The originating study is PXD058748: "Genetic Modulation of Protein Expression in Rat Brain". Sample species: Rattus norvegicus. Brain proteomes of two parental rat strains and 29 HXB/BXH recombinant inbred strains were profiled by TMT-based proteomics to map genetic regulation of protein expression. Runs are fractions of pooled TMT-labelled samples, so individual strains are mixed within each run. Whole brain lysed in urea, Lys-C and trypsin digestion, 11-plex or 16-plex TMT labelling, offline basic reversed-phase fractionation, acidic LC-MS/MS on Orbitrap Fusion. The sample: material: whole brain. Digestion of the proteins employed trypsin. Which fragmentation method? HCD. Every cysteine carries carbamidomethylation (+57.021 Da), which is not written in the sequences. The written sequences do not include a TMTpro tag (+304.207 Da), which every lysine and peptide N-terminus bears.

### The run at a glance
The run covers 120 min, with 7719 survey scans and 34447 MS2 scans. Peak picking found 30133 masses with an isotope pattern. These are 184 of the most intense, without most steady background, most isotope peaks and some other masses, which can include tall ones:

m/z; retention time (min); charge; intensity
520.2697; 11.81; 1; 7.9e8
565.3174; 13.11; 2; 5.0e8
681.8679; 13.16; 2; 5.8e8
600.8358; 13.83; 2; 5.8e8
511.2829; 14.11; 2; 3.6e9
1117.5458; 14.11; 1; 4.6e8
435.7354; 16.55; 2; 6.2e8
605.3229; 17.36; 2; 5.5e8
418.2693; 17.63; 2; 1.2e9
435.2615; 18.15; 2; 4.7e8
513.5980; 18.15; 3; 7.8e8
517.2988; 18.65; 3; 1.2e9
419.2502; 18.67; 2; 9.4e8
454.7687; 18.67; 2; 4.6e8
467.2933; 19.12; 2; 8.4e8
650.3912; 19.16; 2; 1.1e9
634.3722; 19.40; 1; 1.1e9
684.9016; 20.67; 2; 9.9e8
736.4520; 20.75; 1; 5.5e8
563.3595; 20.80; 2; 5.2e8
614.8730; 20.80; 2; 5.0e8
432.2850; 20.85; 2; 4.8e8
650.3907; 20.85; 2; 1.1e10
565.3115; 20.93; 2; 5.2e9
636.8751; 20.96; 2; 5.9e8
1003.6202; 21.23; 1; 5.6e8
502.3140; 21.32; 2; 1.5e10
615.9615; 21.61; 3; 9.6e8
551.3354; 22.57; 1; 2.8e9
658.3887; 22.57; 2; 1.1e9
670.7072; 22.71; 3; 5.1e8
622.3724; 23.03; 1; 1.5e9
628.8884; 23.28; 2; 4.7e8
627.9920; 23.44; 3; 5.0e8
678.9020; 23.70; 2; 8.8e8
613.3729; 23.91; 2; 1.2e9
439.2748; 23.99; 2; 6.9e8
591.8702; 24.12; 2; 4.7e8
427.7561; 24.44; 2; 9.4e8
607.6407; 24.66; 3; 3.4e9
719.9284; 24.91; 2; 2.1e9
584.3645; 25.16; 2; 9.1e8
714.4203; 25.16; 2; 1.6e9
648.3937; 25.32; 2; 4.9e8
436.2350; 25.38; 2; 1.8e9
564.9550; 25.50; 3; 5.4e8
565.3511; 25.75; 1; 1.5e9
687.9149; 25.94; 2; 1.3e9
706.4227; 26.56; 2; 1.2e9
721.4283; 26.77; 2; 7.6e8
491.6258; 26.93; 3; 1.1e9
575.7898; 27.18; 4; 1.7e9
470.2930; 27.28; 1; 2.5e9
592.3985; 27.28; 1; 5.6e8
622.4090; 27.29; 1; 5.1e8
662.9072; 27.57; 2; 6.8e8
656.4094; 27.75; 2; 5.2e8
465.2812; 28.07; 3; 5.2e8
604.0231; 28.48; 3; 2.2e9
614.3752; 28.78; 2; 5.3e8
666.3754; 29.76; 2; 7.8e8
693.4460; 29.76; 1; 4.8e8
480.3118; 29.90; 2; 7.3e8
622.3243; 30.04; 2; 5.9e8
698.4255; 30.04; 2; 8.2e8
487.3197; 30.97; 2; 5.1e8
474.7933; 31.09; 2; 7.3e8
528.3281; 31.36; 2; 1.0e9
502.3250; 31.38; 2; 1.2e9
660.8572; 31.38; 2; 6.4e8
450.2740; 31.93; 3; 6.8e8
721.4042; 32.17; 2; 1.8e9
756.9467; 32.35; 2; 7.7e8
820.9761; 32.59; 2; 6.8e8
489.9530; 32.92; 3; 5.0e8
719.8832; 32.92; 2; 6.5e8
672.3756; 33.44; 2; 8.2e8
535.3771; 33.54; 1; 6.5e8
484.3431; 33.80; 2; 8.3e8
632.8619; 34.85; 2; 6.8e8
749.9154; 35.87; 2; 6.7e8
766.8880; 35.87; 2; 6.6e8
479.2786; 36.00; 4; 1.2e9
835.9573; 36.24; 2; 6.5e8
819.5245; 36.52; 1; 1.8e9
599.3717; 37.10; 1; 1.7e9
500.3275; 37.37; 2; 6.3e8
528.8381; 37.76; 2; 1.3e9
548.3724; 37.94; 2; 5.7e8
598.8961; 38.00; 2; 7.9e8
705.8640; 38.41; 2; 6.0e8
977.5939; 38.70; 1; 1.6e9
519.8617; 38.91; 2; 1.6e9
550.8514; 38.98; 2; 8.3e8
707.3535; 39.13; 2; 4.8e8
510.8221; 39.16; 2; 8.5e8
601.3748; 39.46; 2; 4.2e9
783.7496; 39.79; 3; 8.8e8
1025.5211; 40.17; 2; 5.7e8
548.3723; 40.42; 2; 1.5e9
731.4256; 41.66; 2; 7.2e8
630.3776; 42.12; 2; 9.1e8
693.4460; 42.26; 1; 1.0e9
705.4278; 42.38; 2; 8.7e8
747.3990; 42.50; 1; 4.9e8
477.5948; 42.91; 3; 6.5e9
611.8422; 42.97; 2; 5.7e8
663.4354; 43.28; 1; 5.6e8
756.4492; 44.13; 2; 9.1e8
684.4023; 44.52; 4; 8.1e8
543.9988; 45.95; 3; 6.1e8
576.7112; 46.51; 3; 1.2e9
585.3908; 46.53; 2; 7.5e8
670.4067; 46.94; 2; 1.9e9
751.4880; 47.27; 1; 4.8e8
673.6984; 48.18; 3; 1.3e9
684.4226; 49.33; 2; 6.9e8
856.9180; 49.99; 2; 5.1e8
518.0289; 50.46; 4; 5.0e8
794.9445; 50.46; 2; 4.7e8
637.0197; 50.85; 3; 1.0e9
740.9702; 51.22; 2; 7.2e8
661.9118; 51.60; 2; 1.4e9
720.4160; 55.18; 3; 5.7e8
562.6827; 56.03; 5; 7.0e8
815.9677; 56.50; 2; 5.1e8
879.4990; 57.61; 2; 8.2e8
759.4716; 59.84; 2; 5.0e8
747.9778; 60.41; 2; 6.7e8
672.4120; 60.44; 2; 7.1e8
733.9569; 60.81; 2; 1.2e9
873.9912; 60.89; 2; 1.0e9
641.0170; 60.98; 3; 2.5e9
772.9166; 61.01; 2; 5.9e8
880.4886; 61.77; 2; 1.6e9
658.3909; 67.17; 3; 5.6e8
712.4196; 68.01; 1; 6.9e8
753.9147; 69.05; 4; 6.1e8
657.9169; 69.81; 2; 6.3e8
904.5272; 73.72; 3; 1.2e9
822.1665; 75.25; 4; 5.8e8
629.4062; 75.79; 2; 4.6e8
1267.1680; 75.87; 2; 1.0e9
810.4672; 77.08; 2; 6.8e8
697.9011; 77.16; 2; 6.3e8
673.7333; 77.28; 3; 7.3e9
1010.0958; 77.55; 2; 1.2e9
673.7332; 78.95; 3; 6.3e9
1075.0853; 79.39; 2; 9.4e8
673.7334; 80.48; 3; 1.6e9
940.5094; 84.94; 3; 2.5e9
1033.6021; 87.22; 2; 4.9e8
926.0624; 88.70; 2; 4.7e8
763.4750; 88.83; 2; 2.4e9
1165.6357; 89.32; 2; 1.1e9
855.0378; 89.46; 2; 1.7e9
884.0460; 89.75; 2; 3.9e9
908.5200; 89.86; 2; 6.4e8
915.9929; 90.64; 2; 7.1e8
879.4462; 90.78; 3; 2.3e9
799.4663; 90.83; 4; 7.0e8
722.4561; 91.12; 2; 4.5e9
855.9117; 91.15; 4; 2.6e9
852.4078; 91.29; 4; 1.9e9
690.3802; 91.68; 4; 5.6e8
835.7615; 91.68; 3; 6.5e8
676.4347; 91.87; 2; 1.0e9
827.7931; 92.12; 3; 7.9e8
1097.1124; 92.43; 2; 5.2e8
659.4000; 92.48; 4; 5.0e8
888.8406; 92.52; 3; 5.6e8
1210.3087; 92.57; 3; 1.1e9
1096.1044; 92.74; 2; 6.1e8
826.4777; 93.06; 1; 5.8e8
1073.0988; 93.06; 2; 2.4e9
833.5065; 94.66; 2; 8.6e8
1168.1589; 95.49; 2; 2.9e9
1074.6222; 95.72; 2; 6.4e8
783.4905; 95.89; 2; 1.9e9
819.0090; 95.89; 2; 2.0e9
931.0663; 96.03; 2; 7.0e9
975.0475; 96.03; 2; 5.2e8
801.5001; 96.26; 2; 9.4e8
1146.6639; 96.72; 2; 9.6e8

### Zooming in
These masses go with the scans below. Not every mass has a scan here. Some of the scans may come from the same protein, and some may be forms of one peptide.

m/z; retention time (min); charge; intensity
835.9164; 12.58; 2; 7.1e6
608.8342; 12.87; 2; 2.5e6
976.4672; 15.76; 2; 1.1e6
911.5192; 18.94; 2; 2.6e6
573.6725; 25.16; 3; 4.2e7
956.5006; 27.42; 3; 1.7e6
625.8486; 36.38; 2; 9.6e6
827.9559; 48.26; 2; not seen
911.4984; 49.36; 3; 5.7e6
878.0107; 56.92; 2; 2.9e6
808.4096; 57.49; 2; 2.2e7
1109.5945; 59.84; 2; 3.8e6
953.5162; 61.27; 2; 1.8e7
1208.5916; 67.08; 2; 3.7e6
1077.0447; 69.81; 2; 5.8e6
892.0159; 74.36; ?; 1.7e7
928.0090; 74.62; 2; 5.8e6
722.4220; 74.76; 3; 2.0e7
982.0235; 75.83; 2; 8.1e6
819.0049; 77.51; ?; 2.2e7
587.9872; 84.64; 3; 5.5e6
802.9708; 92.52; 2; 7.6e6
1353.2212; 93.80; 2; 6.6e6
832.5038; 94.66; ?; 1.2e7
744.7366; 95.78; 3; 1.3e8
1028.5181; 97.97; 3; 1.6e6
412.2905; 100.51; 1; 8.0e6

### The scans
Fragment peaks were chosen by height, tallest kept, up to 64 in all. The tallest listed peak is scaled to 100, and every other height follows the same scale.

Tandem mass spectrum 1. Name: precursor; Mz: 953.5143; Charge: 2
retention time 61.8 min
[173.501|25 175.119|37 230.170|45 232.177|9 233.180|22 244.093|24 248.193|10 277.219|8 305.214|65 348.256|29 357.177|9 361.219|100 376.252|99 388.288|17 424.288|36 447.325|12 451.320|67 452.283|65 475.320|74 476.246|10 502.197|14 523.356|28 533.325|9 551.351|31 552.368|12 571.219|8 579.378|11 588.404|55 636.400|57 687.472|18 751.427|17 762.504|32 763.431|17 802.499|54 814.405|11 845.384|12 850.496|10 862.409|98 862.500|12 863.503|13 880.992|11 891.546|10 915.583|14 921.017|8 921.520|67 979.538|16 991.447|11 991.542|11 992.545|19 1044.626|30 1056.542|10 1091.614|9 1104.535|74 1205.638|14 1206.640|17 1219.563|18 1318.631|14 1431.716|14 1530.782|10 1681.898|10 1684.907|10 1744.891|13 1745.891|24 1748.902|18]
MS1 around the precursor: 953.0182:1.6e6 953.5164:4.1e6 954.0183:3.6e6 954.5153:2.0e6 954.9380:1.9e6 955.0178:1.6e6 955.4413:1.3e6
Call: AVLVDLEPGTMDSVR
How sure: confident
From: Tubulin beta-4B chain (Tubb4b, Q6P9T8)
Ion assignments:
  175.119 y1
  361.219 y3
  476.246 y4
  862.409 y8
  991.447 y9
  1104.535 y10
  1219.563 y11
  1318.631 y12
  1431.716 y13
  1530.782 y14
  376.252 b1
  475.320 b2
  588.404 b3
  687.472 b4
  802.499 b5
  915.583 b6
  1044.626 b7
  845.384 y8-NH3
  348.256 a1
  447.325 a2
  502.197 int. PGTMD
  305.214 tag ion
Looks chimeric with: FVM[+15.9949]EVEVDGQK, 2+, precursor 953.01. Ions: y1 451.320, b2 551.351, y2 579.378, y3 636.400, y4 751.427, y5 850.496, y6 979.538

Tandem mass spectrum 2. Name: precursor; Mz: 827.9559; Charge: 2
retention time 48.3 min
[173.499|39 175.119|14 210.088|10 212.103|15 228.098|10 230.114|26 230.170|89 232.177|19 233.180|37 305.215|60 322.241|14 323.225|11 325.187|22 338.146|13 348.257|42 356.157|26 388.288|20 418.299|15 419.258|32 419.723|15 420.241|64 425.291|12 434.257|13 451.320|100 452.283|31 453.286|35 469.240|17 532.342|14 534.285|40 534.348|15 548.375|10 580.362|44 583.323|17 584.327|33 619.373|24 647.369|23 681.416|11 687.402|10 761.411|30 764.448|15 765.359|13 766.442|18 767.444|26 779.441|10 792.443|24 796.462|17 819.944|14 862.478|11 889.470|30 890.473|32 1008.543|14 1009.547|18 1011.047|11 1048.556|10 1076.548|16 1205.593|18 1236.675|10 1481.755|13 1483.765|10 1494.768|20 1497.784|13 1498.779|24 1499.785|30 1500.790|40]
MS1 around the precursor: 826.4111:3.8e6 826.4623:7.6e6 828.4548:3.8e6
Call: DNLNQWEK
How sure: confident
From: cAMP and cAMP-inhibited cGMP 3',5'-cyclic phosphodiesterase 10A (Pde10a, Q9QYJ6)
Ion assignments:
  451.320 y1
  580.362 y2
  766.442 y3
  1008.543 y5
  420.241 b1
  534.285 b2
  647.369 b3
  761.411 b4
  889.470 b5
  619.373 a3
  305.215 tag ion
  890.473 b5 13C
  1009.547 y5 13C

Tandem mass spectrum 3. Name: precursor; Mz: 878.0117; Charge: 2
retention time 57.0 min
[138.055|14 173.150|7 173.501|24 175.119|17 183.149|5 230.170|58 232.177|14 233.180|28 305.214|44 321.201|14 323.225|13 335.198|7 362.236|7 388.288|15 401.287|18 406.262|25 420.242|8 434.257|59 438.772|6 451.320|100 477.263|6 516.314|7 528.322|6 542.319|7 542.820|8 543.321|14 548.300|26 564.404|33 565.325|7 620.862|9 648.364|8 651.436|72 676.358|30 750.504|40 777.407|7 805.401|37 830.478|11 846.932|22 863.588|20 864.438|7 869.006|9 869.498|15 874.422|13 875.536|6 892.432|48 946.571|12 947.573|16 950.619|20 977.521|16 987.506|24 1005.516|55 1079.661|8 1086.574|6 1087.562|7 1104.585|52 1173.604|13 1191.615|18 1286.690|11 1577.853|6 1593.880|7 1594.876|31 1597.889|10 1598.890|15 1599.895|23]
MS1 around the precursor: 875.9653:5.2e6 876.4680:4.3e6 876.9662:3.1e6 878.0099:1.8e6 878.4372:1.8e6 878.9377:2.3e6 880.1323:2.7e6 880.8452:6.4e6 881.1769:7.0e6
Call: ENQESLVSLK
How sure: confident
From: Nestin (Nes, P21263)
Ion assignments:
  451.320 y1
  564.404 y2
  651.436 y3
  750.504 y4
  863.588 y5
  950.619 y6
  1079.661 y7
  434.257 b1
  548.300 b2
  676.358 b3
  805.401 b4
  892.432 b5
  1005.516 b6
  1104.585 b7
  1191.615 b8
  874.422 b5-H2O
  987.506 b6-H2O
  1086.574 b7-H2O
  1087.562 b7-NH3
  1173.604 b8-H2O
  1286.690 b9-H2O
  406.262 a1
  648.364 a3
  777.407 a4
  864.438 a5
  977.521 a6
  869.006 parent-H2O^2
  869.498 parent-NH3^2
  305.214 tag ion

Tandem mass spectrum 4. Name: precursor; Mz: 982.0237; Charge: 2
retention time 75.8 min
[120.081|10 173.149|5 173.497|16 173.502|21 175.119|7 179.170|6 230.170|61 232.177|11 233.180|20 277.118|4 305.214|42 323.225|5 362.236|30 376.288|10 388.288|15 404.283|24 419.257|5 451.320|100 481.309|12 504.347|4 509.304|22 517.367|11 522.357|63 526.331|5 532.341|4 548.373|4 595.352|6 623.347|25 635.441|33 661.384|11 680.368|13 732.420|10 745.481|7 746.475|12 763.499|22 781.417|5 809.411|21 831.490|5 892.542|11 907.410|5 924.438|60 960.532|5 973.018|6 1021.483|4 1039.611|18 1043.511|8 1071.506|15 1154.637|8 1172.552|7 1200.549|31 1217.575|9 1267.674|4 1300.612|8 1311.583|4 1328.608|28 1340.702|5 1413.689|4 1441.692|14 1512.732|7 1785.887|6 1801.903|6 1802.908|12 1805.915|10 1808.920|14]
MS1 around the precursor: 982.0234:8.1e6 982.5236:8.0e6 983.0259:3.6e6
Call: GFNGEDFEQLAK
How sure: confident
From: Consortin, connexin sorting protein (Cnst, A0A8I5ZKG8)
Ion assignments:
  451.320 y1
  522.357 y2
  635.441 y3
  763.499 y4
  892.542 y5
  1039.611 y6
  1154.637 y7
  1340.702 y9
  362.236 b1
  509.304 b2
  623.347 b3
  680.368 b4
  809.411 b5
  924.438 b6
  1071.506 b7
  1200.549 b8
  1328.608 b9
  1441.692 b10
  1512.732 b11
  504.347 y2-H2O
  746.475 y4-NH3
  907.410 b6-NH3
  1311.583 b9-NH3
  481.309 a2
  595.352 a3
  781.417 a5
  1043.511 a7
  1172.552 a8
  1300.612 a9
  1413.689 a10
  973.018 parent-H2O^2
  277.118 int. FE
  120.081 immonium F
  305.214 tag ion

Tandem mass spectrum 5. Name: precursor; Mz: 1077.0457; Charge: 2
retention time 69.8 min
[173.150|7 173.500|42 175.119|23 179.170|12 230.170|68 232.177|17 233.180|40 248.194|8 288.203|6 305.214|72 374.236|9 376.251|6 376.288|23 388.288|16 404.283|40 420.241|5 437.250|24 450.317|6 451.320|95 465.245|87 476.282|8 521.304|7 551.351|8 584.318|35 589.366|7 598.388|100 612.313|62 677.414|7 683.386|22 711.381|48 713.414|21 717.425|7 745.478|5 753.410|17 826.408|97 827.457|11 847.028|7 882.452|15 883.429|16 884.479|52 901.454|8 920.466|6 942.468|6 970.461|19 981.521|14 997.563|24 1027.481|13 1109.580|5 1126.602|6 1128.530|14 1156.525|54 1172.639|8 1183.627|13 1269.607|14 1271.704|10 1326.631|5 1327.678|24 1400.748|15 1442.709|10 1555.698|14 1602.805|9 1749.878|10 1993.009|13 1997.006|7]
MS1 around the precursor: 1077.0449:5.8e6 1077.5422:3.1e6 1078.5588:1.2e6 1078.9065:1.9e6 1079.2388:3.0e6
Call: CFVDGSGEIGNDFK
How sure: confident
From: Coxsackievirus and adenovirus receptor homolog (Cxadr, Q9R066)
Ion assignments:
  451.320 y1
  598.388 y2
  713.414 y3
  827.457 y4
  884.479 y5
  997.563 y6
  1126.602 y7
  1183.627 y8
  1327.678 y10
  1442.709 y11
  465.245 b1
  612.313 b2
  711.381 b3
  826.408 b4
  883.429 b5
  970.461 b6
  1027.481 b7
  1156.525 b8
  1269.607 b9
  1326.631 b10
  1555.698 b12
  1109.580 y7-NH3
  437.250 a1
  584.318 a2
  683.386 a3
  942.468 a6
  1128.530 a8
  305.214 tag ion
Looks chimeric with: VFSDEVQQQAQLSTIR, 2+, precursor 1077.08. Ions: y1 175.119, y2 288.203, y4 476.282, b2 551.351, y5 589.366, y6 717.425, b4 753.410, b5 882.452, b6 981.521, y10 1172.639, y11 1271.704, y12 1400.748, y14 1602.805, y15 1749.878

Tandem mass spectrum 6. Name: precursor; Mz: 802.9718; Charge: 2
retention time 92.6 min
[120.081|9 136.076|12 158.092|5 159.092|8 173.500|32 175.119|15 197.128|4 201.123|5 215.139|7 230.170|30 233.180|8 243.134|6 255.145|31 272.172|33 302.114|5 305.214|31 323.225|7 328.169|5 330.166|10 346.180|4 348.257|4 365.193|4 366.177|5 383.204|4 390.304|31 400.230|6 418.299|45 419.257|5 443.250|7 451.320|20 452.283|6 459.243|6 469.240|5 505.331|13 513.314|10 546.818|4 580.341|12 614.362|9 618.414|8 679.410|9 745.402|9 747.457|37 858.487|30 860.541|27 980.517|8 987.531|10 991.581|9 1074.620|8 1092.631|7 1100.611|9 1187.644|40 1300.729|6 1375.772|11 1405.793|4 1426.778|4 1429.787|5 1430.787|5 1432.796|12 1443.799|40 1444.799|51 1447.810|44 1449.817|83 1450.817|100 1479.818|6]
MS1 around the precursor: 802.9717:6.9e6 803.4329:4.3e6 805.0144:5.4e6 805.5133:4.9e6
Call: ISLEIMTLQPR
How sure: confident
From: Flotillin-2 (Flot2, Q9Z2S9)
Ion assignments:
  175.119 y1
  272.172 y2
  400.230 y3
  513.314 y4
  614.362 y5
  745.402 y6
  858.487 y7
  987.531 y8
  1100.611 y9
  1187.644 y10
  418.299 b1
  505.331 b2
  618.414 b3
  747.457 b4
  860.541 b5
  991.581 b6
  1092.631 b7
  158.092 y1-NH3
  255.145 y2-NH3
  383.204 y3-NH3
  1074.620 b7-H2O
  390.304 a1
  328.169 int. IMT-H2O
  330.166 int. SLE
  346.180 int. IMT
  443.250 int. SLEI
  305.214 tag ion

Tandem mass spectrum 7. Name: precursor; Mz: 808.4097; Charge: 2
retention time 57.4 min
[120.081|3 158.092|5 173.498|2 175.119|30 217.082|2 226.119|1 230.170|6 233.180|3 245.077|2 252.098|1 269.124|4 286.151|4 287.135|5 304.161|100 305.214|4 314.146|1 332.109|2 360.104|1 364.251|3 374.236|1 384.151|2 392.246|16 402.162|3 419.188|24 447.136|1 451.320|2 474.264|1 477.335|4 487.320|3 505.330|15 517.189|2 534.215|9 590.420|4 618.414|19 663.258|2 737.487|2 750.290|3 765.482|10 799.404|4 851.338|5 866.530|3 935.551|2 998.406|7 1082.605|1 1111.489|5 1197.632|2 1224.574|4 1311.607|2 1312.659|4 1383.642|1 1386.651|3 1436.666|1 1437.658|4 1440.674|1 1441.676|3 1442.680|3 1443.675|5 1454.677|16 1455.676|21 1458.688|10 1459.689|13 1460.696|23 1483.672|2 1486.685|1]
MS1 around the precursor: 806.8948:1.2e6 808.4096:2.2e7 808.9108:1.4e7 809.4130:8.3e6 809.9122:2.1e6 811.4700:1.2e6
Call: SLLFTSEDDER
How sure: confident
From: Carbonic anhydrase (Car7, A0A8I6AD38)
Ion assignments:
  175.119 y1
  304.161 y2
  419.188 y3
  534.215 y4
  663.258 y5
  750.290 y6
  851.338 y7
  998.406 y8
  1111.489 y9
  1224.574 y10
  392.246 b1
  505.330 b2
  618.414 b3
  765.482 b4
  866.530 b5
  1082.605 b7
  1197.632 b8
  1312.659 b9
  158.092 y1-NH3
  286.151 y2-H2O
  287.135 y2-NH3
  402.162 y3-NH3
  517.189 y4-NH3
  487.320 b2-H2O
  935.551 b6-H2O
  364.251 a1
  477.335 a2
  590.420 a3
  737.487 a4
  799.404 parent-H2O^2
  217.082 int. SE
  245.077 int. ED
  332.109 int. SED
  360.104 int. EDD
  447.136 int. SEDD
  120.081 immonium F
  305.214 tag ion

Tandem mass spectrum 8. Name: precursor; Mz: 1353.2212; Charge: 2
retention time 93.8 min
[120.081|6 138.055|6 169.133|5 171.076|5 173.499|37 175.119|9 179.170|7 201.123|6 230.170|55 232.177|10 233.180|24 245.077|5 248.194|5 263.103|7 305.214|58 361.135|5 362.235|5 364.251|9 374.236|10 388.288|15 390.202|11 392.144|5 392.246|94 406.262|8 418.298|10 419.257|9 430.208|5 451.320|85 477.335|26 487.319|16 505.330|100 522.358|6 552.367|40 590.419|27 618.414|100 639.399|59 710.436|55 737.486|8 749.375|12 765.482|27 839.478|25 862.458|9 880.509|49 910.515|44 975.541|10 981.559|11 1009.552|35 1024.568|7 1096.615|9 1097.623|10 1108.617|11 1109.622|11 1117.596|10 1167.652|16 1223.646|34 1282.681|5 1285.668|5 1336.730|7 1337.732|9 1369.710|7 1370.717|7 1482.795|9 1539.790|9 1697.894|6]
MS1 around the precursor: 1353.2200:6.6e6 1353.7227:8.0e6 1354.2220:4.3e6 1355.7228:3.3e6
Call: SLIFDEVDLSDASVAEASTK
How sure: confident
From: Diacylglycerol kinase (Dgkh, D3ZSZ6)
Ion assignments:
  451.320 y1
  552.367 y2
  639.399 y3
  710.436 y4
  839.478 y5
  910.515 y6
  1096.615 y8
  1167.652 y9
  1282.681 y10
  1369.710 y11
  1482.795 y12
  392.246 b1
  505.330 b2
  618.414 b3
  765.482 b4
  880.509 b5
  1009.552 b6
  1108.617 b7
  1223.646 b8
  1336.730 b9
  487.319 b2-H2O
  364.251 a1
  477.335 a2
  590.419 a3
  737.486 a4
  981.559 a6
  201.123 int. LS
  245.077 int. DE
  263.103 int. FD
  361.135 int. SDAS
  392.144 int. FDE
  120.081 immonium F
  305.214 tag ion
  1097.623 y8 13C
  1109.622 b7 13C
  1337.732 b9 13C
  1370.717 y11 13C

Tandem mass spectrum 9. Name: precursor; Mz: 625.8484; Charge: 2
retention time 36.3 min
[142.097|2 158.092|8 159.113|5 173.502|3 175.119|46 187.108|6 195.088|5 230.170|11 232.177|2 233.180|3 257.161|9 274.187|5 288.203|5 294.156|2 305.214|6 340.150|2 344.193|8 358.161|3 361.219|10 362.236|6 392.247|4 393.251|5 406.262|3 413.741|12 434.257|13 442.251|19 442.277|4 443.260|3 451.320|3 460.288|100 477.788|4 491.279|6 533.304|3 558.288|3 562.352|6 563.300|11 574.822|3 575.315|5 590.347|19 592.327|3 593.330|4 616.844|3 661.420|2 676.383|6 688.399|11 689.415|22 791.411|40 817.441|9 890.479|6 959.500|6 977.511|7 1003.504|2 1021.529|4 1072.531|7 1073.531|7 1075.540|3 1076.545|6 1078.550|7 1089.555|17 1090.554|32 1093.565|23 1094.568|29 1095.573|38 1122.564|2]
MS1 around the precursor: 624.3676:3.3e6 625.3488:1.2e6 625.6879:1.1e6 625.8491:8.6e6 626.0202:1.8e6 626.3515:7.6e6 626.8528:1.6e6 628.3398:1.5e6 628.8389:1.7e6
Call: EELDVSVR
How sure: confident
From: Anaphase-promoting complex subunit 5 (Anapc5, A1L1K3)
Ion assignments:
  175.119 y1
  274.187 y2
  361.219 y3
  460.288 y4
  575.315 y5
  688.399 y6
  817.441 y7
  434.257 b1
  563.300 b2
  676.383 b3
  791.411 b4
  890.479 b5
  977.511 b6
  158.092 y1-NH3
  257.161 y2-NH3
  344.193 y3-NH3
  442.277 y4-H2O
  443.260 y4-NH3
  558.288 y5-NH3
  959.500 b6-H2O
  406.262 a1
  616.844 parent-H2O^2
  159.113 int. VS-CO
  187.108 int. VS
  340.150 int. ELD-H2O
  358.161 int. ELD
  305.214 tag ion

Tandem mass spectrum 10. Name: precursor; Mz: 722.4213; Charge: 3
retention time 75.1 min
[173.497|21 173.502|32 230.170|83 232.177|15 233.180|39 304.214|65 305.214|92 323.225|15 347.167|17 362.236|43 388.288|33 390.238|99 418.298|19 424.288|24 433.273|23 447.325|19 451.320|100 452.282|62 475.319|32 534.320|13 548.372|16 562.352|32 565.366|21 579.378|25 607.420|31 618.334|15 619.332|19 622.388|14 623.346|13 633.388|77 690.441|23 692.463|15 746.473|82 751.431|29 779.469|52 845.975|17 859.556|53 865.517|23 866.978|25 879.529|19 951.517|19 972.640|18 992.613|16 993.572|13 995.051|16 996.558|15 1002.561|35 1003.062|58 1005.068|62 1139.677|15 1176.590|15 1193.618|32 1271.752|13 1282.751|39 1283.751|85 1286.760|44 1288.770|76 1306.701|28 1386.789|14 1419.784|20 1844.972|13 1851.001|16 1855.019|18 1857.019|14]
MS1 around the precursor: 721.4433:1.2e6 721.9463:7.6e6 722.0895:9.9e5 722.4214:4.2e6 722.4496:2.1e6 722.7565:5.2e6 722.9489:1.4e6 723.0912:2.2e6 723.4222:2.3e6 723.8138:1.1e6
Call: GISALLLNQGDGDRK
How sure: confident
From: Sodium/calcium exchanger 2 (Slc8a2, P48768)
Ion assignments:
  451.320 y1
  607.420 y2
  304.214 y2^2
  779.469 y4
  390.238 y4^2
  951.517 y6
  1193.618 y8
  1306.701 y9
  1419.784 y10
  845.975 y13^2
  362.236 b1
  475.319 b2
  562.352 b3
  633.388 b4
  746.473 b5
  859.556 b6
  972.640 b7
  1271.752 b10
  1386.789 b11
  1176.590 y8-NH3
  447.325 a2
  305.214 tag ion

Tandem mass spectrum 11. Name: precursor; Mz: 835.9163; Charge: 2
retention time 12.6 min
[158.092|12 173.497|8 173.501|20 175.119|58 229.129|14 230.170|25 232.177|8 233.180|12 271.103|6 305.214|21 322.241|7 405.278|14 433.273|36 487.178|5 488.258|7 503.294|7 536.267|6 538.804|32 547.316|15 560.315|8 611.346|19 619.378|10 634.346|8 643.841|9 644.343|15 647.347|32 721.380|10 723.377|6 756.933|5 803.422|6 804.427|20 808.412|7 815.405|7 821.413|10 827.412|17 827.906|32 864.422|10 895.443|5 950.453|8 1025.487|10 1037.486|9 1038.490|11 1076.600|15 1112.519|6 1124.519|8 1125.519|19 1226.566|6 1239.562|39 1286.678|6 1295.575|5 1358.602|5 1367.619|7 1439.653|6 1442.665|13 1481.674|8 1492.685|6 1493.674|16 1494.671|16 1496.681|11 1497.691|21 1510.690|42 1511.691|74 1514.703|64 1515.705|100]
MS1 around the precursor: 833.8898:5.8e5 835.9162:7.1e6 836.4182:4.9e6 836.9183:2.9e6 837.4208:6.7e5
Call: QNSSSSESGGSIAR
How sure: confident
From: Epidermal growth factor receptor kinase substrate 8 (Eps8, F1M3L7)
Ion assignments:
  175.119 y1
  503.294 y5
  560.315 y6
  647.347 y7
  950.453 y10
  1037.486 y11
  1124.519 y12
  433.273 b1
  547.316 b2
  634.346 b3
  721.380 b4
  808.412 b5
  895.443 b6
  158.092 y1-NH3
  229.129 y2-NH3
  1295.575 b11-NH3
  405.278 a1
  305.214 tag ion
  1038.490 y11 13C

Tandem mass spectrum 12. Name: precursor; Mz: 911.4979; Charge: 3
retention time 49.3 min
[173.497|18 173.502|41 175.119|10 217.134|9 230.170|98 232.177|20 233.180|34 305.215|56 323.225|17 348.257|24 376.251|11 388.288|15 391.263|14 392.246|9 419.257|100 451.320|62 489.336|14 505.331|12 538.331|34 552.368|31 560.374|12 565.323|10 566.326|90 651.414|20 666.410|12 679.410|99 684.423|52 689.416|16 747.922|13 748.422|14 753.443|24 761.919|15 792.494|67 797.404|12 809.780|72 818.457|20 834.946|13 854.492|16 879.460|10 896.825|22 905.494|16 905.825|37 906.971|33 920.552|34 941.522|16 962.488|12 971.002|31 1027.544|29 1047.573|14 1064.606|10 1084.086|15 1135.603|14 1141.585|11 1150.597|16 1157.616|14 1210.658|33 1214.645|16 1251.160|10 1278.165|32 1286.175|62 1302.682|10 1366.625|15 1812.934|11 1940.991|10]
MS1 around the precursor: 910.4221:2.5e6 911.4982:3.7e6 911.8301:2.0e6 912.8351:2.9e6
Call: NFLLQGSSTNRPTASTSNTK
How sure: confident
From: Rab effector MyRIP (Myrip, Q7TNY7)
Ion assignments:
  451.320 y1
  552.368 y2
  666.410 y3
  753.443 y4
  854.492 y5
  941.522 y6
  1210.658 y9
  834.946 y13^2
  1812.934 y15
  906.971 y15^2
  1940.991 y16
  971.002 y16^2
  1027.544 y17^2
  1084.086 y18^2
  1157.616 y19^2
  419.257 b1
  566.326 b2
  679.410 b3
  792.494 b4
  920.552 b5
  1064.606 b7
  761.919 b11^2
  1141.585 b19^2
  962.488 y16-NH3^2
  1047.573 b7-NH3
  391.263 a1
  538.331 a2
  651.414 a3
  905.494 parent-H2O^3
  905.825 parent-NH3^3
  305.215 tag ion

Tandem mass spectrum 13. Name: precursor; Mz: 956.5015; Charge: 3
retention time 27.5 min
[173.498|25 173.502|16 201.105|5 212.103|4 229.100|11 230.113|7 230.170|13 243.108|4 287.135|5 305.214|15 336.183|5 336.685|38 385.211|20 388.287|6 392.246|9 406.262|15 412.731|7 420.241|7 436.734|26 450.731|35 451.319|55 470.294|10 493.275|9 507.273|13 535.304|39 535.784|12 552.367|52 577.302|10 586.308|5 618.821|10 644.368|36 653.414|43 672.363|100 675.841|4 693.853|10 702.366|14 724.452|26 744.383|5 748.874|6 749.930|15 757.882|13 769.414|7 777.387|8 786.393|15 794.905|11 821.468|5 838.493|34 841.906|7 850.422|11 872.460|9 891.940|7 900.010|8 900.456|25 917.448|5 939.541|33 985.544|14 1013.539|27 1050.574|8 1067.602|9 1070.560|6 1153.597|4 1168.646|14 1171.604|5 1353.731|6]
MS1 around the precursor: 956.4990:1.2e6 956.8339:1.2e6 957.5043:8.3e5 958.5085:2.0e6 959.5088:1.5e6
Call: TEHPMIGTTNQGQTQTNATTK
How sure: confident
From: Bridge-like lipid transfer protein family member 1 (Bltp1, F1LVK0)
Ion assignments:
  451.319 y1
  552.367 y2
  653.414 y3
  724.452 y4
  838.493 y5
  939.541 y6
  1067.602 y7
  1168.646 y8
  1353.731 y10
  406.262 b1
  535.304 b2
  672.363 b3
  336.685 b3^2
  769.414 b4
  385.211 b4^2
  900.456 b5
  450.731 b5^2
  1013.539 b6
  507.273 b6^2
  1070.560 b7
  535.784 b7^2
  1171.604 b8
  586.308 b8^2
  693.853 b10^2
  757.882 b11^2
  786.393 b12^2
  850.422 b13^2
  821.468 y5-NH3
  1050.574 y7-NH3
  1153.597 b8-H2O
  577.302 b8-H2O^2
  748.874 b11-H2O^2
  777.387 b12-H2O^2
  841.906 b13-NH3^2
  891.940 b14-H2O^2
  644.368 a3
  872.460 a5
  985.544 a6
  201.105 int. PM-CO
  212.103 int. QT-H2O
  229.100 int. PM
  230.113 int. QT
  243.108 int. NQ
  287.135 int. GQT
  305.214 tag ion

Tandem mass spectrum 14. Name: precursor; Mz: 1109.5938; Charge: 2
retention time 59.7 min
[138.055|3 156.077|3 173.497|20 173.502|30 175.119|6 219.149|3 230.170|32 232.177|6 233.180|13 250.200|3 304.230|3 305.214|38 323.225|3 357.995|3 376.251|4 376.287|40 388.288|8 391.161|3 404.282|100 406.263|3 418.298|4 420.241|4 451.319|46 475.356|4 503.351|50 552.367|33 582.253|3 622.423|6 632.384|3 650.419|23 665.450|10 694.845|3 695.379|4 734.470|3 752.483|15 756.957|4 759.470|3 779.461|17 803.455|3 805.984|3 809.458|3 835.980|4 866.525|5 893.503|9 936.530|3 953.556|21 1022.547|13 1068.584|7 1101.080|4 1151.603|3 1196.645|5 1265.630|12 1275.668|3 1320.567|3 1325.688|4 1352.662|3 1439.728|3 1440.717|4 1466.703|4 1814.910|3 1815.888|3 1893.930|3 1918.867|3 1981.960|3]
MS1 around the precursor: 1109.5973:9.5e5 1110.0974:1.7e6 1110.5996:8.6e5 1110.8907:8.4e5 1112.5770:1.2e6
Call: VVFENEQDSNSLTK
How sure: confident
From: Bridge-like lipid transfer protein family member 1 (Bltp1, F1LVK0)
Ion assignments:
  451.319 y1
  552.367 y2
  665.450 y3
  752.483 y4
  866.525 y5
  953.556 y6
  1068.584 y7
  1196.645 y8
  1325.688 y9
  1439.728 y10
  1814.910 y13
  404.282 b1
  503.351 b2
  650.419 b3
  779.461 b4
  893.503 b5
  1022.547 b6
  1265.630 b8
  1352.662 b9
  1466.703 b10
  734.470 y4-H2O
  936.530 y6-NH3
  376.287 a1
  475.356 a2
  622.423 a3
  1101.080 parent-NH3^2
  391.161 int. FEN
  305.214 tag ion

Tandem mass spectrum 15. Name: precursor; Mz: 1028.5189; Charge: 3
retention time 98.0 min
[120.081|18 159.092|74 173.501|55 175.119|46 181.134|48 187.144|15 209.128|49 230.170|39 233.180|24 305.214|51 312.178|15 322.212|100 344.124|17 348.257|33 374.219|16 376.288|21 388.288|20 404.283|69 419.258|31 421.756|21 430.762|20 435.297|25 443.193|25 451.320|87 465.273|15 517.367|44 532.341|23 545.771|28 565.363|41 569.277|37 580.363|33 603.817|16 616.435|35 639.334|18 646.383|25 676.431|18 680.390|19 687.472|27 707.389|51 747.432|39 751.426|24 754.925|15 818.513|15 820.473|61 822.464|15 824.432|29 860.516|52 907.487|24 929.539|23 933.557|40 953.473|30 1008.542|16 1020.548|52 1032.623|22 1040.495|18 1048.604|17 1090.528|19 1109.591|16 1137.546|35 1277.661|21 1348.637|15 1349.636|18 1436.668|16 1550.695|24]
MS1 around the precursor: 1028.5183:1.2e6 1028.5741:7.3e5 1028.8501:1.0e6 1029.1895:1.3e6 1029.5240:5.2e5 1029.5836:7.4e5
Call: NLNTLCWAIGSISGAMHEEDEK
How sure: confident
From: Exportin-1 (Xpo1, Q80U96)
Ion assignments:
  451.320 y1
  580.363 y2
  824.432 y4
  953.473 y5
  1090.528 y6
  545.771 y6^2
  1349.636 y9
  1436.668 y10
  419.258 b1
  532.341 b2
  646.383 b3
  747.432 b4
  860.516 b5
  1020.548 b6
  1277.661 b8
  159.092 immonium W
  305.214 tag ion

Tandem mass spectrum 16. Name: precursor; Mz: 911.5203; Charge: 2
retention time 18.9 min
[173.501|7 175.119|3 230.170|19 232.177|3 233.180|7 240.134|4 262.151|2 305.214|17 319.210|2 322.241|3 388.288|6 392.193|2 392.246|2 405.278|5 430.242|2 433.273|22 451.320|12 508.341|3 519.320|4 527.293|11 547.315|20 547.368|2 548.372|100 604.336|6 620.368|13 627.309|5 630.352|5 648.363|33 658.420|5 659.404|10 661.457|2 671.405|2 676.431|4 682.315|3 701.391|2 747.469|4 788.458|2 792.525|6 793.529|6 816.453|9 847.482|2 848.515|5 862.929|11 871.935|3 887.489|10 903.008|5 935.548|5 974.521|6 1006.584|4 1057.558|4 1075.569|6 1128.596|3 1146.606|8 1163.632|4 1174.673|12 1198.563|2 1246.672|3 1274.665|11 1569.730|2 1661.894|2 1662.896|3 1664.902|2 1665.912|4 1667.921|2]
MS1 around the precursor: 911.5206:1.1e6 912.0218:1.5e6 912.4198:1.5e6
Call: QNTPAASTAQPK
How sure: confident
From: Coiled-coil and C2 domain-containing protein 1A (Cc2d1a, A0A8L2QP71)
Ion assignments:
  451.320 y1
  548.372 y2
  676.431 y3
  747.469 y4
  848.515 y5
  935.548 y6
  1006.584 y7
  1174.673 y9
  433.273 b1
  547.315 b2
  648.363 b3
  816.453 b5
  887.489 b6
  974.521 b7
  1075.569 b8
  1146.606 b9
  1274.665 b10
  658.420 y3-H2O
  659.404 y3-NH3
  630.352 b3-H2O
  1057.558 b8-H2O
  1128.596 b9-H2O
  405.278 a1
  519.320 a2
  620.368 a3
  788.458 a5
  1246.672 a10
  903.008 parent-NH3^2
  240.134 int. PAA
  305.214 tag ion

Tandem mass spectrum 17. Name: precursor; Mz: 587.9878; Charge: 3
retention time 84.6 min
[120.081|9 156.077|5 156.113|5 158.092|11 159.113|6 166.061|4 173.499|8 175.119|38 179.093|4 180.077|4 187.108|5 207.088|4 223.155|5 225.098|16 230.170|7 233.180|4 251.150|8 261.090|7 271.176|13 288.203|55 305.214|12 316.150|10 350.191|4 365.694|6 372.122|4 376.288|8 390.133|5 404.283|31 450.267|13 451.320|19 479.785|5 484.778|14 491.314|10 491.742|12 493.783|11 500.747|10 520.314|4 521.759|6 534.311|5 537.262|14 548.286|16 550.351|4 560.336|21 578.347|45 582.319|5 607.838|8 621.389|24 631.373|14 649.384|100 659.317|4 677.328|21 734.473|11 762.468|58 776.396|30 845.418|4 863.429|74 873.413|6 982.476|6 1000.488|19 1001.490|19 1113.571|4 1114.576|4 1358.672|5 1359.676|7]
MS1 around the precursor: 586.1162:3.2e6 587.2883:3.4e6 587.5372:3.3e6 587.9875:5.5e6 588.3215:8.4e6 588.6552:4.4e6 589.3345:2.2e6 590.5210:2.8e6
Call: VSSALHSVEMELR
How sure: confident
From: Diacylglycerol kinase (Dgkh, D3ZSZ6)
Ion assignments:
  175.119 y1
  288.203 y2
  548.286 y4
  677.328 y5
  776.396 y6
  863.429 y7
  1000.488 y8
  500.747 y8^2
  1113.571 y9
  1358.672 y12
  404.283 b1
  491.314 b2
  578.347 b3
  649.384 b4
  762.468 b5
  450.267 b6^2
  493.783 b7^2
  607.838 b9^2
  158.092 y1-NH3
  271.176 y2-NH3
  659.317 y5-H2O
  845.418 y7-H2O
  982.476 y8-H2O
  491.742 y8-H2O^2
  560.336 b3-H2O
  631.373 b4-H2O
  484.778 b7-H2O^2
  534.311 b8-H2O^2
  376.288 a1
  550.351 a3
  621.389 a4
  734.473 a5
  159.113 int. SV-CO
  187.108 int. SV
  207.088 int. HS-H2O
  223.155 int. LH-CO
  225.098 int. HS
  251.150 int. LH
  261.090 int. EM
  316.150 int. SVE
  372.122 int. EME-H2O
  390.133 int. EME
  305.214 tag ion
  1001.490 y8 13C
  1114.576 y9 13C
  1359.676 y12 13C

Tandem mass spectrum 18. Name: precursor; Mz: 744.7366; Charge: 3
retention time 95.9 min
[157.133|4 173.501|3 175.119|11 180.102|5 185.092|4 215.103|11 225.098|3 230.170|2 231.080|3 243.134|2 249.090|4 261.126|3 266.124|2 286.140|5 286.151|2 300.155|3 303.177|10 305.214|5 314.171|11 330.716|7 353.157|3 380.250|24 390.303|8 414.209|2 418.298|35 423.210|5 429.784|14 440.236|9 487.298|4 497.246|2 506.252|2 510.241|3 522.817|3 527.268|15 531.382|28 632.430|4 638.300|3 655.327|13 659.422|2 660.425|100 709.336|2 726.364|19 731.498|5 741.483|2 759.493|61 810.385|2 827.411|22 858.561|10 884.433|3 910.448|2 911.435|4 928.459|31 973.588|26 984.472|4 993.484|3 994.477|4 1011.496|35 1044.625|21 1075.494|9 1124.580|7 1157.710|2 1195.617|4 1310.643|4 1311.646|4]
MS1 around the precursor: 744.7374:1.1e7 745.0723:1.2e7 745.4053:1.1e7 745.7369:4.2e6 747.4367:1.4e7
Call: IIEVVDAIM[+15.9949]TTAQSHQR
How sure: confident
From: ATP-dependent 6-phosphofructokinase, platelet type (Pfkp, P47860)
Ion assignments:
  175.119 y1
  303.177 y2
  440.236 y3
  527.268 y4
  655.327 y5
  726.364 y6
  827.411 y7
  414.209 y7^2
  928.459 y8
  1075.494 y9
  418.298 b1
  531.382 b2
  660.425 b3
  759.493 b4
  858.561 b5
  973.588 b6
  1044.625 b7
  1157.710 b8
  286.151 y2-NH3
  423.210 y3-NH3
  510.241 y4-NH3
  638.300 y5-NH3
  709.336 y6-NH3
  810.385 y7-NH3
  910.448 y8-H2O
  911.435 y8-NH3
  1011.496 y9-CH4SO
  1124.580 y10-CH4SO
  1195.617 y11-CH4SO
  1310.643 y12-CH4SO
  741.483 b4-H2O
  390.303 a1
  632.430 a3
  731.498 a4
  215.103 int. VD
  225.098 int. SH
  231.080 int. M[+15.9949]T-H2O
  243.134 int. IE
  249.090 int. M[+15.9949]T
  261.126 int. IM[+15.9949]
  266.124 int. HQ
  286.140 int. VDA
  300.155 int. DAI
  314.171 int. VVD
  353.157 int. QSH
  305.214 tag ion
  1311.646 y12-CH4SO 13C

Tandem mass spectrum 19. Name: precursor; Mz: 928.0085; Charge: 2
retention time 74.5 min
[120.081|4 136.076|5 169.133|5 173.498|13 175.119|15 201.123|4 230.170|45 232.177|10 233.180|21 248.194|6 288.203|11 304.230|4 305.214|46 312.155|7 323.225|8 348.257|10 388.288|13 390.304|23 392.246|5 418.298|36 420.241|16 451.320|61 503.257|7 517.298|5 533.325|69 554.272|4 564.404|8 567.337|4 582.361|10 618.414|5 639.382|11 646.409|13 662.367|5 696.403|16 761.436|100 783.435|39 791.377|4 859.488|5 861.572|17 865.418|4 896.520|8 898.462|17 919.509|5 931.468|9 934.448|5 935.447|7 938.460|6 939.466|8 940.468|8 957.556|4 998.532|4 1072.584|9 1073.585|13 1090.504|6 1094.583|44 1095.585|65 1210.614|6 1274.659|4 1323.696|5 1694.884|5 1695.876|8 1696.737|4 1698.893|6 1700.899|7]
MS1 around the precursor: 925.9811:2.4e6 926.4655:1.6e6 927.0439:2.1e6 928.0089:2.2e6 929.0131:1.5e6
Call: LDLDPVDSGGMK
How sure: confident
From: Uncharacterized protein C6orf47 homolog (G4, Q6MG51)
Ion assignments:
  451.320 y1
  582.361 y2
  639.382 y3
  696.403 y4
  783.435 y5
  898.462 y6
  1094.583 y8
  418.298 b1
  533.325 b2
  646.409 b3
  761.436 b4
  957.556 b6
  1072.584 b7
  390.304 a1
  618.414 a3
  312.155 int. DPV
  305.214 tag ion

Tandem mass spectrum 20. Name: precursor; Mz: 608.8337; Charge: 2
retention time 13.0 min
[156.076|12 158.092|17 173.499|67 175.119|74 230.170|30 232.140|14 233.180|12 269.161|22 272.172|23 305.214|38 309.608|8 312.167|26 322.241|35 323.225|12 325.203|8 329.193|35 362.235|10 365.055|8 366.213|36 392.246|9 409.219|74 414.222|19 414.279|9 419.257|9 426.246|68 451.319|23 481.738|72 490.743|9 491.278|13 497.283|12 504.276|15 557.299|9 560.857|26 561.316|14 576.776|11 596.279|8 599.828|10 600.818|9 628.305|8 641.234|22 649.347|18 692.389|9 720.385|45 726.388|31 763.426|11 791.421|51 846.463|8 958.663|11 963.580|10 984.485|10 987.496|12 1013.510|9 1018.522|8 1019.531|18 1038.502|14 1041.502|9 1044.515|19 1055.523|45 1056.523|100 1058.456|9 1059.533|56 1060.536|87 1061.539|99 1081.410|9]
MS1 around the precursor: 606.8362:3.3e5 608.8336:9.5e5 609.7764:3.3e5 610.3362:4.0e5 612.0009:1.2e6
Call: GEGTAAPPGR
How sure: confident
From: Rab effector MyRIP (Myrip, Q7TNY7)
Ion assignments:
  175.119 y1
  232.140 y2
  329.193 y3
  426.246 y4
  497.283 y5
  726.388 y8
  362.235 b1
  491.278 b2
  649.347 b4
  720.385 b5
  791.421 b6
  158.092 y1-NH3
  312.167 y3-NH3
  409.219 y4-NH3
  692.389 a5
  763.426 a6
  599.828 parent-H2O^2
  305.214 tag ion

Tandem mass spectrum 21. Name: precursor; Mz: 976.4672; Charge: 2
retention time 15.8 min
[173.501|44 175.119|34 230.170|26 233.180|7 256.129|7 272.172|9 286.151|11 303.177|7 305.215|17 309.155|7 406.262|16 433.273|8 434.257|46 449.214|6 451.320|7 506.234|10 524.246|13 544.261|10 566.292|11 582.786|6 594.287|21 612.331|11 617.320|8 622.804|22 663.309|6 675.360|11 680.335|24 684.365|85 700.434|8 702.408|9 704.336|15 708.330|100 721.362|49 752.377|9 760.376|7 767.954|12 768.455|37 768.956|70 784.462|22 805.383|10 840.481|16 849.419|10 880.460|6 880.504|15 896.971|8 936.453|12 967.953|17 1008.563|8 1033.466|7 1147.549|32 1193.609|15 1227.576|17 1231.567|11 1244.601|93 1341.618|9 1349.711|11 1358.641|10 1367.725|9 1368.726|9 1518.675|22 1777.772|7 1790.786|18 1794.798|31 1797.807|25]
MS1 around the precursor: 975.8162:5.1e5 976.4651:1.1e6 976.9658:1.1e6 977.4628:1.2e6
Call: ECNPPNSQPASYQR
How sure: confident
From: Peptidyl-prolyl cis-trans isomerase G (Ppig, O55035)
Ion assignments:
  175.119 y1
  303.177 y2
  721.362 y6
  849.419 y7
  936.453 y8
  1147.549 y10
  1244.601 y11
  622.804 y11^2
  1358.641 y12
  1518.675 y13
  434.257 b1
  594.287 b2
  708.330 b3
  805.383 b4
  1231.567 b8
  286.151 y2-NH3
  449.214 y3-NH3
  704.336 y6-NH3
  1033.466 y9-NH3
  1227.576 y11-NH3
  1341.618 y12-NH3
  406.262 a1
  566.292 a2
  680.335 a3
  967.953 parent-NH3^2
  256.129 int. PAS
  309.155 int. NPP
  524.246 int. PPNSQ
  305.215 tag ion

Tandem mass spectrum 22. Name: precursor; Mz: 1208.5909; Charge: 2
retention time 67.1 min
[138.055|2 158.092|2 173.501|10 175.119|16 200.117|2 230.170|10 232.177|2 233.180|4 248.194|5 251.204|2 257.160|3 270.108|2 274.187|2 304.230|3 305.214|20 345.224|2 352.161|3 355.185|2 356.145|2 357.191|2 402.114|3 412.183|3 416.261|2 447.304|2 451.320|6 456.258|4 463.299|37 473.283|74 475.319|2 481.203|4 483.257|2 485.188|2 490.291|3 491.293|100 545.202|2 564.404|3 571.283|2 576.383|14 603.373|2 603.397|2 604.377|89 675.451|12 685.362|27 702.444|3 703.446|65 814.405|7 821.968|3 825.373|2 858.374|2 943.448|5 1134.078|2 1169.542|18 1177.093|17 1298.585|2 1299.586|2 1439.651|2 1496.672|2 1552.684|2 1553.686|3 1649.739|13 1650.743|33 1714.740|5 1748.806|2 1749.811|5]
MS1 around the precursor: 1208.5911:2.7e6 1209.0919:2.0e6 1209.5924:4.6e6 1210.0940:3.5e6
Call: WIVPGGGM[+15.9949]EPEEEPDGAAVR
How sure: confident
From: Diphosphoinositol polyphosphate phosphohydrolase 3-alpha (Nudt11, D3ZYH3)
Ion assignments:
  175.119 y1
  274.187 y2
  345.224 y3
  416.261 y4
  473.283 y5
  685.362 y7
  814.405 y8
  943.448 y9
  1169.542 y11
  1298.585 y12
  491.293 b1
  604.377 b2
  703.446 b3
  158.092 y1-NH3
  257.160 y2-NH3
  456.258 y5-NH3
  571.283 y6-NH3
  1552.684 y16-CH4SO
  1649.739 y17-CH4SO
  1748.806 y18-CH4SO
  463.299 a1
  576.383 a2
  675.451 a3
  270.108 int. PDG
  356.145 int. EPE
  412.183 int. PDGAA
  485.188 int. EPEE
  545.202 int. PGGGM[+15.9949]E
  305.214 tag ion
  1299.586 y12 13C
  1553.686 y16-CH4SO 13C

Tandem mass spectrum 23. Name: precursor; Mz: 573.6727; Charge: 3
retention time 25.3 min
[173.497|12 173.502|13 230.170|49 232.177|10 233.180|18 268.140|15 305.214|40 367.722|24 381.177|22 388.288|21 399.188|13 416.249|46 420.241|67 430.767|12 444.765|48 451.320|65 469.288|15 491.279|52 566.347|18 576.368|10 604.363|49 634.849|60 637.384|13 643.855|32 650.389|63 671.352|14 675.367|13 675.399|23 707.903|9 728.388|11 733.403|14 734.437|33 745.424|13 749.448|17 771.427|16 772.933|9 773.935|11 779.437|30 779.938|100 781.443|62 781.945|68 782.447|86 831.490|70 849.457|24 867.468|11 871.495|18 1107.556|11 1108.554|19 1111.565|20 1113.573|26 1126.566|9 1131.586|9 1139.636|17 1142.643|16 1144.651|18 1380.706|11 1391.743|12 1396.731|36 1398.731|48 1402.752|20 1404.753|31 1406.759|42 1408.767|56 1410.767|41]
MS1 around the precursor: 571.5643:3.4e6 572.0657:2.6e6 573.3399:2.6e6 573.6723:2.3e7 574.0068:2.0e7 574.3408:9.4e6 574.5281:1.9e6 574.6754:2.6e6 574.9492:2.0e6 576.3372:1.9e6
Call: DAIAGRPPADK
How sure: confident
From: Similar to RIKEN cDNA 5730596K20 (Predicted) (RGD1309871_predicted, A6HZQ2)
Ion assignments:
  451.320 y1
  566.347 y2
  637.384 y3
  734.437 y4
  367.722 y4^2
  831.490 y5
  416.249 y5^2
  650.389 y10^2
  420.241 b1
  491.279 b2
  604.363 b3
  675.399 b4
  444.765 b6^2
  634.849 b10^2
  871.495 b6-NH3
  576.368 a3
  381.177 int. PPAD
  305.214 tag ion

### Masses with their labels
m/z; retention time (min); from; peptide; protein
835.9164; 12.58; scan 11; QNSSSSESGGSIAR; Eps8
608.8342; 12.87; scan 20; GEGTAAPPGR; Myrip
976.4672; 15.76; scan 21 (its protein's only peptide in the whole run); ECNPPNSQPASYQR; Ppig (rests on one peptide)
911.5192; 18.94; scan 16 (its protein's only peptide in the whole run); QNTPAASTAQPK; Cc2d1a (rests on one peptide)
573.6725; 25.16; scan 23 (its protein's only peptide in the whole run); DAIAGRPPADK; Similar to RIKEN cDNA 5730596K20 (Predicted) (A6HZQ2) (rests on one peptide)
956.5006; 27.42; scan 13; TEHPMIGTTNQGQTQTNATTK; Bltp1
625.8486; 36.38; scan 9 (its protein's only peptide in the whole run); EELDVSVR; Anapc5 (rests on one peptide)
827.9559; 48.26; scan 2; DNLNQWEK; Pde10a
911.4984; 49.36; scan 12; NFLLQGSSTNRPTASTSNTK; Myrip
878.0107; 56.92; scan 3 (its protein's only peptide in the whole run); ENQESLVSLK; Nes (rests on one peptide)
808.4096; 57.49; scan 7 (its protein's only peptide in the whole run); SLLFTSEDDER; Car7 (rests on one peptide)
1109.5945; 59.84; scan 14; VVFENEQDSNSLTK; Bltp1
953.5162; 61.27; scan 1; AVLVDLEPGTMDSVR; Tubb4b
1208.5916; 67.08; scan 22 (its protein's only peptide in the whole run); WIVPGGGM[+15.9949]EPEEEPDGAAVR; Nudt11 (rests on one peptide)
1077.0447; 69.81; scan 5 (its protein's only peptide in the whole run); CFVDGSGEIGNDFK; Cxadr (rests on one peptide)
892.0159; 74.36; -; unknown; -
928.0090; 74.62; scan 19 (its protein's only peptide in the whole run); LDLDPVDSGGMK; G4 (rests on one peptide)
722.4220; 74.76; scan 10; GISALLLNQGDGDRK; Slc8a2
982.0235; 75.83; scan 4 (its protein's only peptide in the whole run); GFNGEDFEQLAK; Cnst (rests on one peptide)
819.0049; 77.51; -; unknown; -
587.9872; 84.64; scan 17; VSSALHSVEMELR; Dgkh
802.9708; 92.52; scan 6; ISLEIMTLQPR; Flot2
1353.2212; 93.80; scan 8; SLIFDEVDLSDASVAEASTK; Dgkh
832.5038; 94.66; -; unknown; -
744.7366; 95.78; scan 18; IIEVVDAIM[+15.9949]TTAQSHQR; Pfkp
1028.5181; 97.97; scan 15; NLNTLCWAIGSISGAMHEEDEK; Xpo1
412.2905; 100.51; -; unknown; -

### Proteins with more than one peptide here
- Scans 8 and 17: 2 peptides of Diacylglycerol kinase (Dgkh, D3ZSZ6). These scans cover residues 293-312 and 1266-1278 of its 1404 residues.
- Scans 12 and 20: 2 peptides of Rab effector MyRIP (Myrip, Q7TNY7). These scans cover residues 275-284 and 824-843 of its 856 residues.
- Scans 13 and 14: 2 peptides of Bridge-like lipid transfer protein family member 1 (Bltp1, F1LVK0). These scans cover residues 1691-1711 and 2745-2758 of its 5042 residues.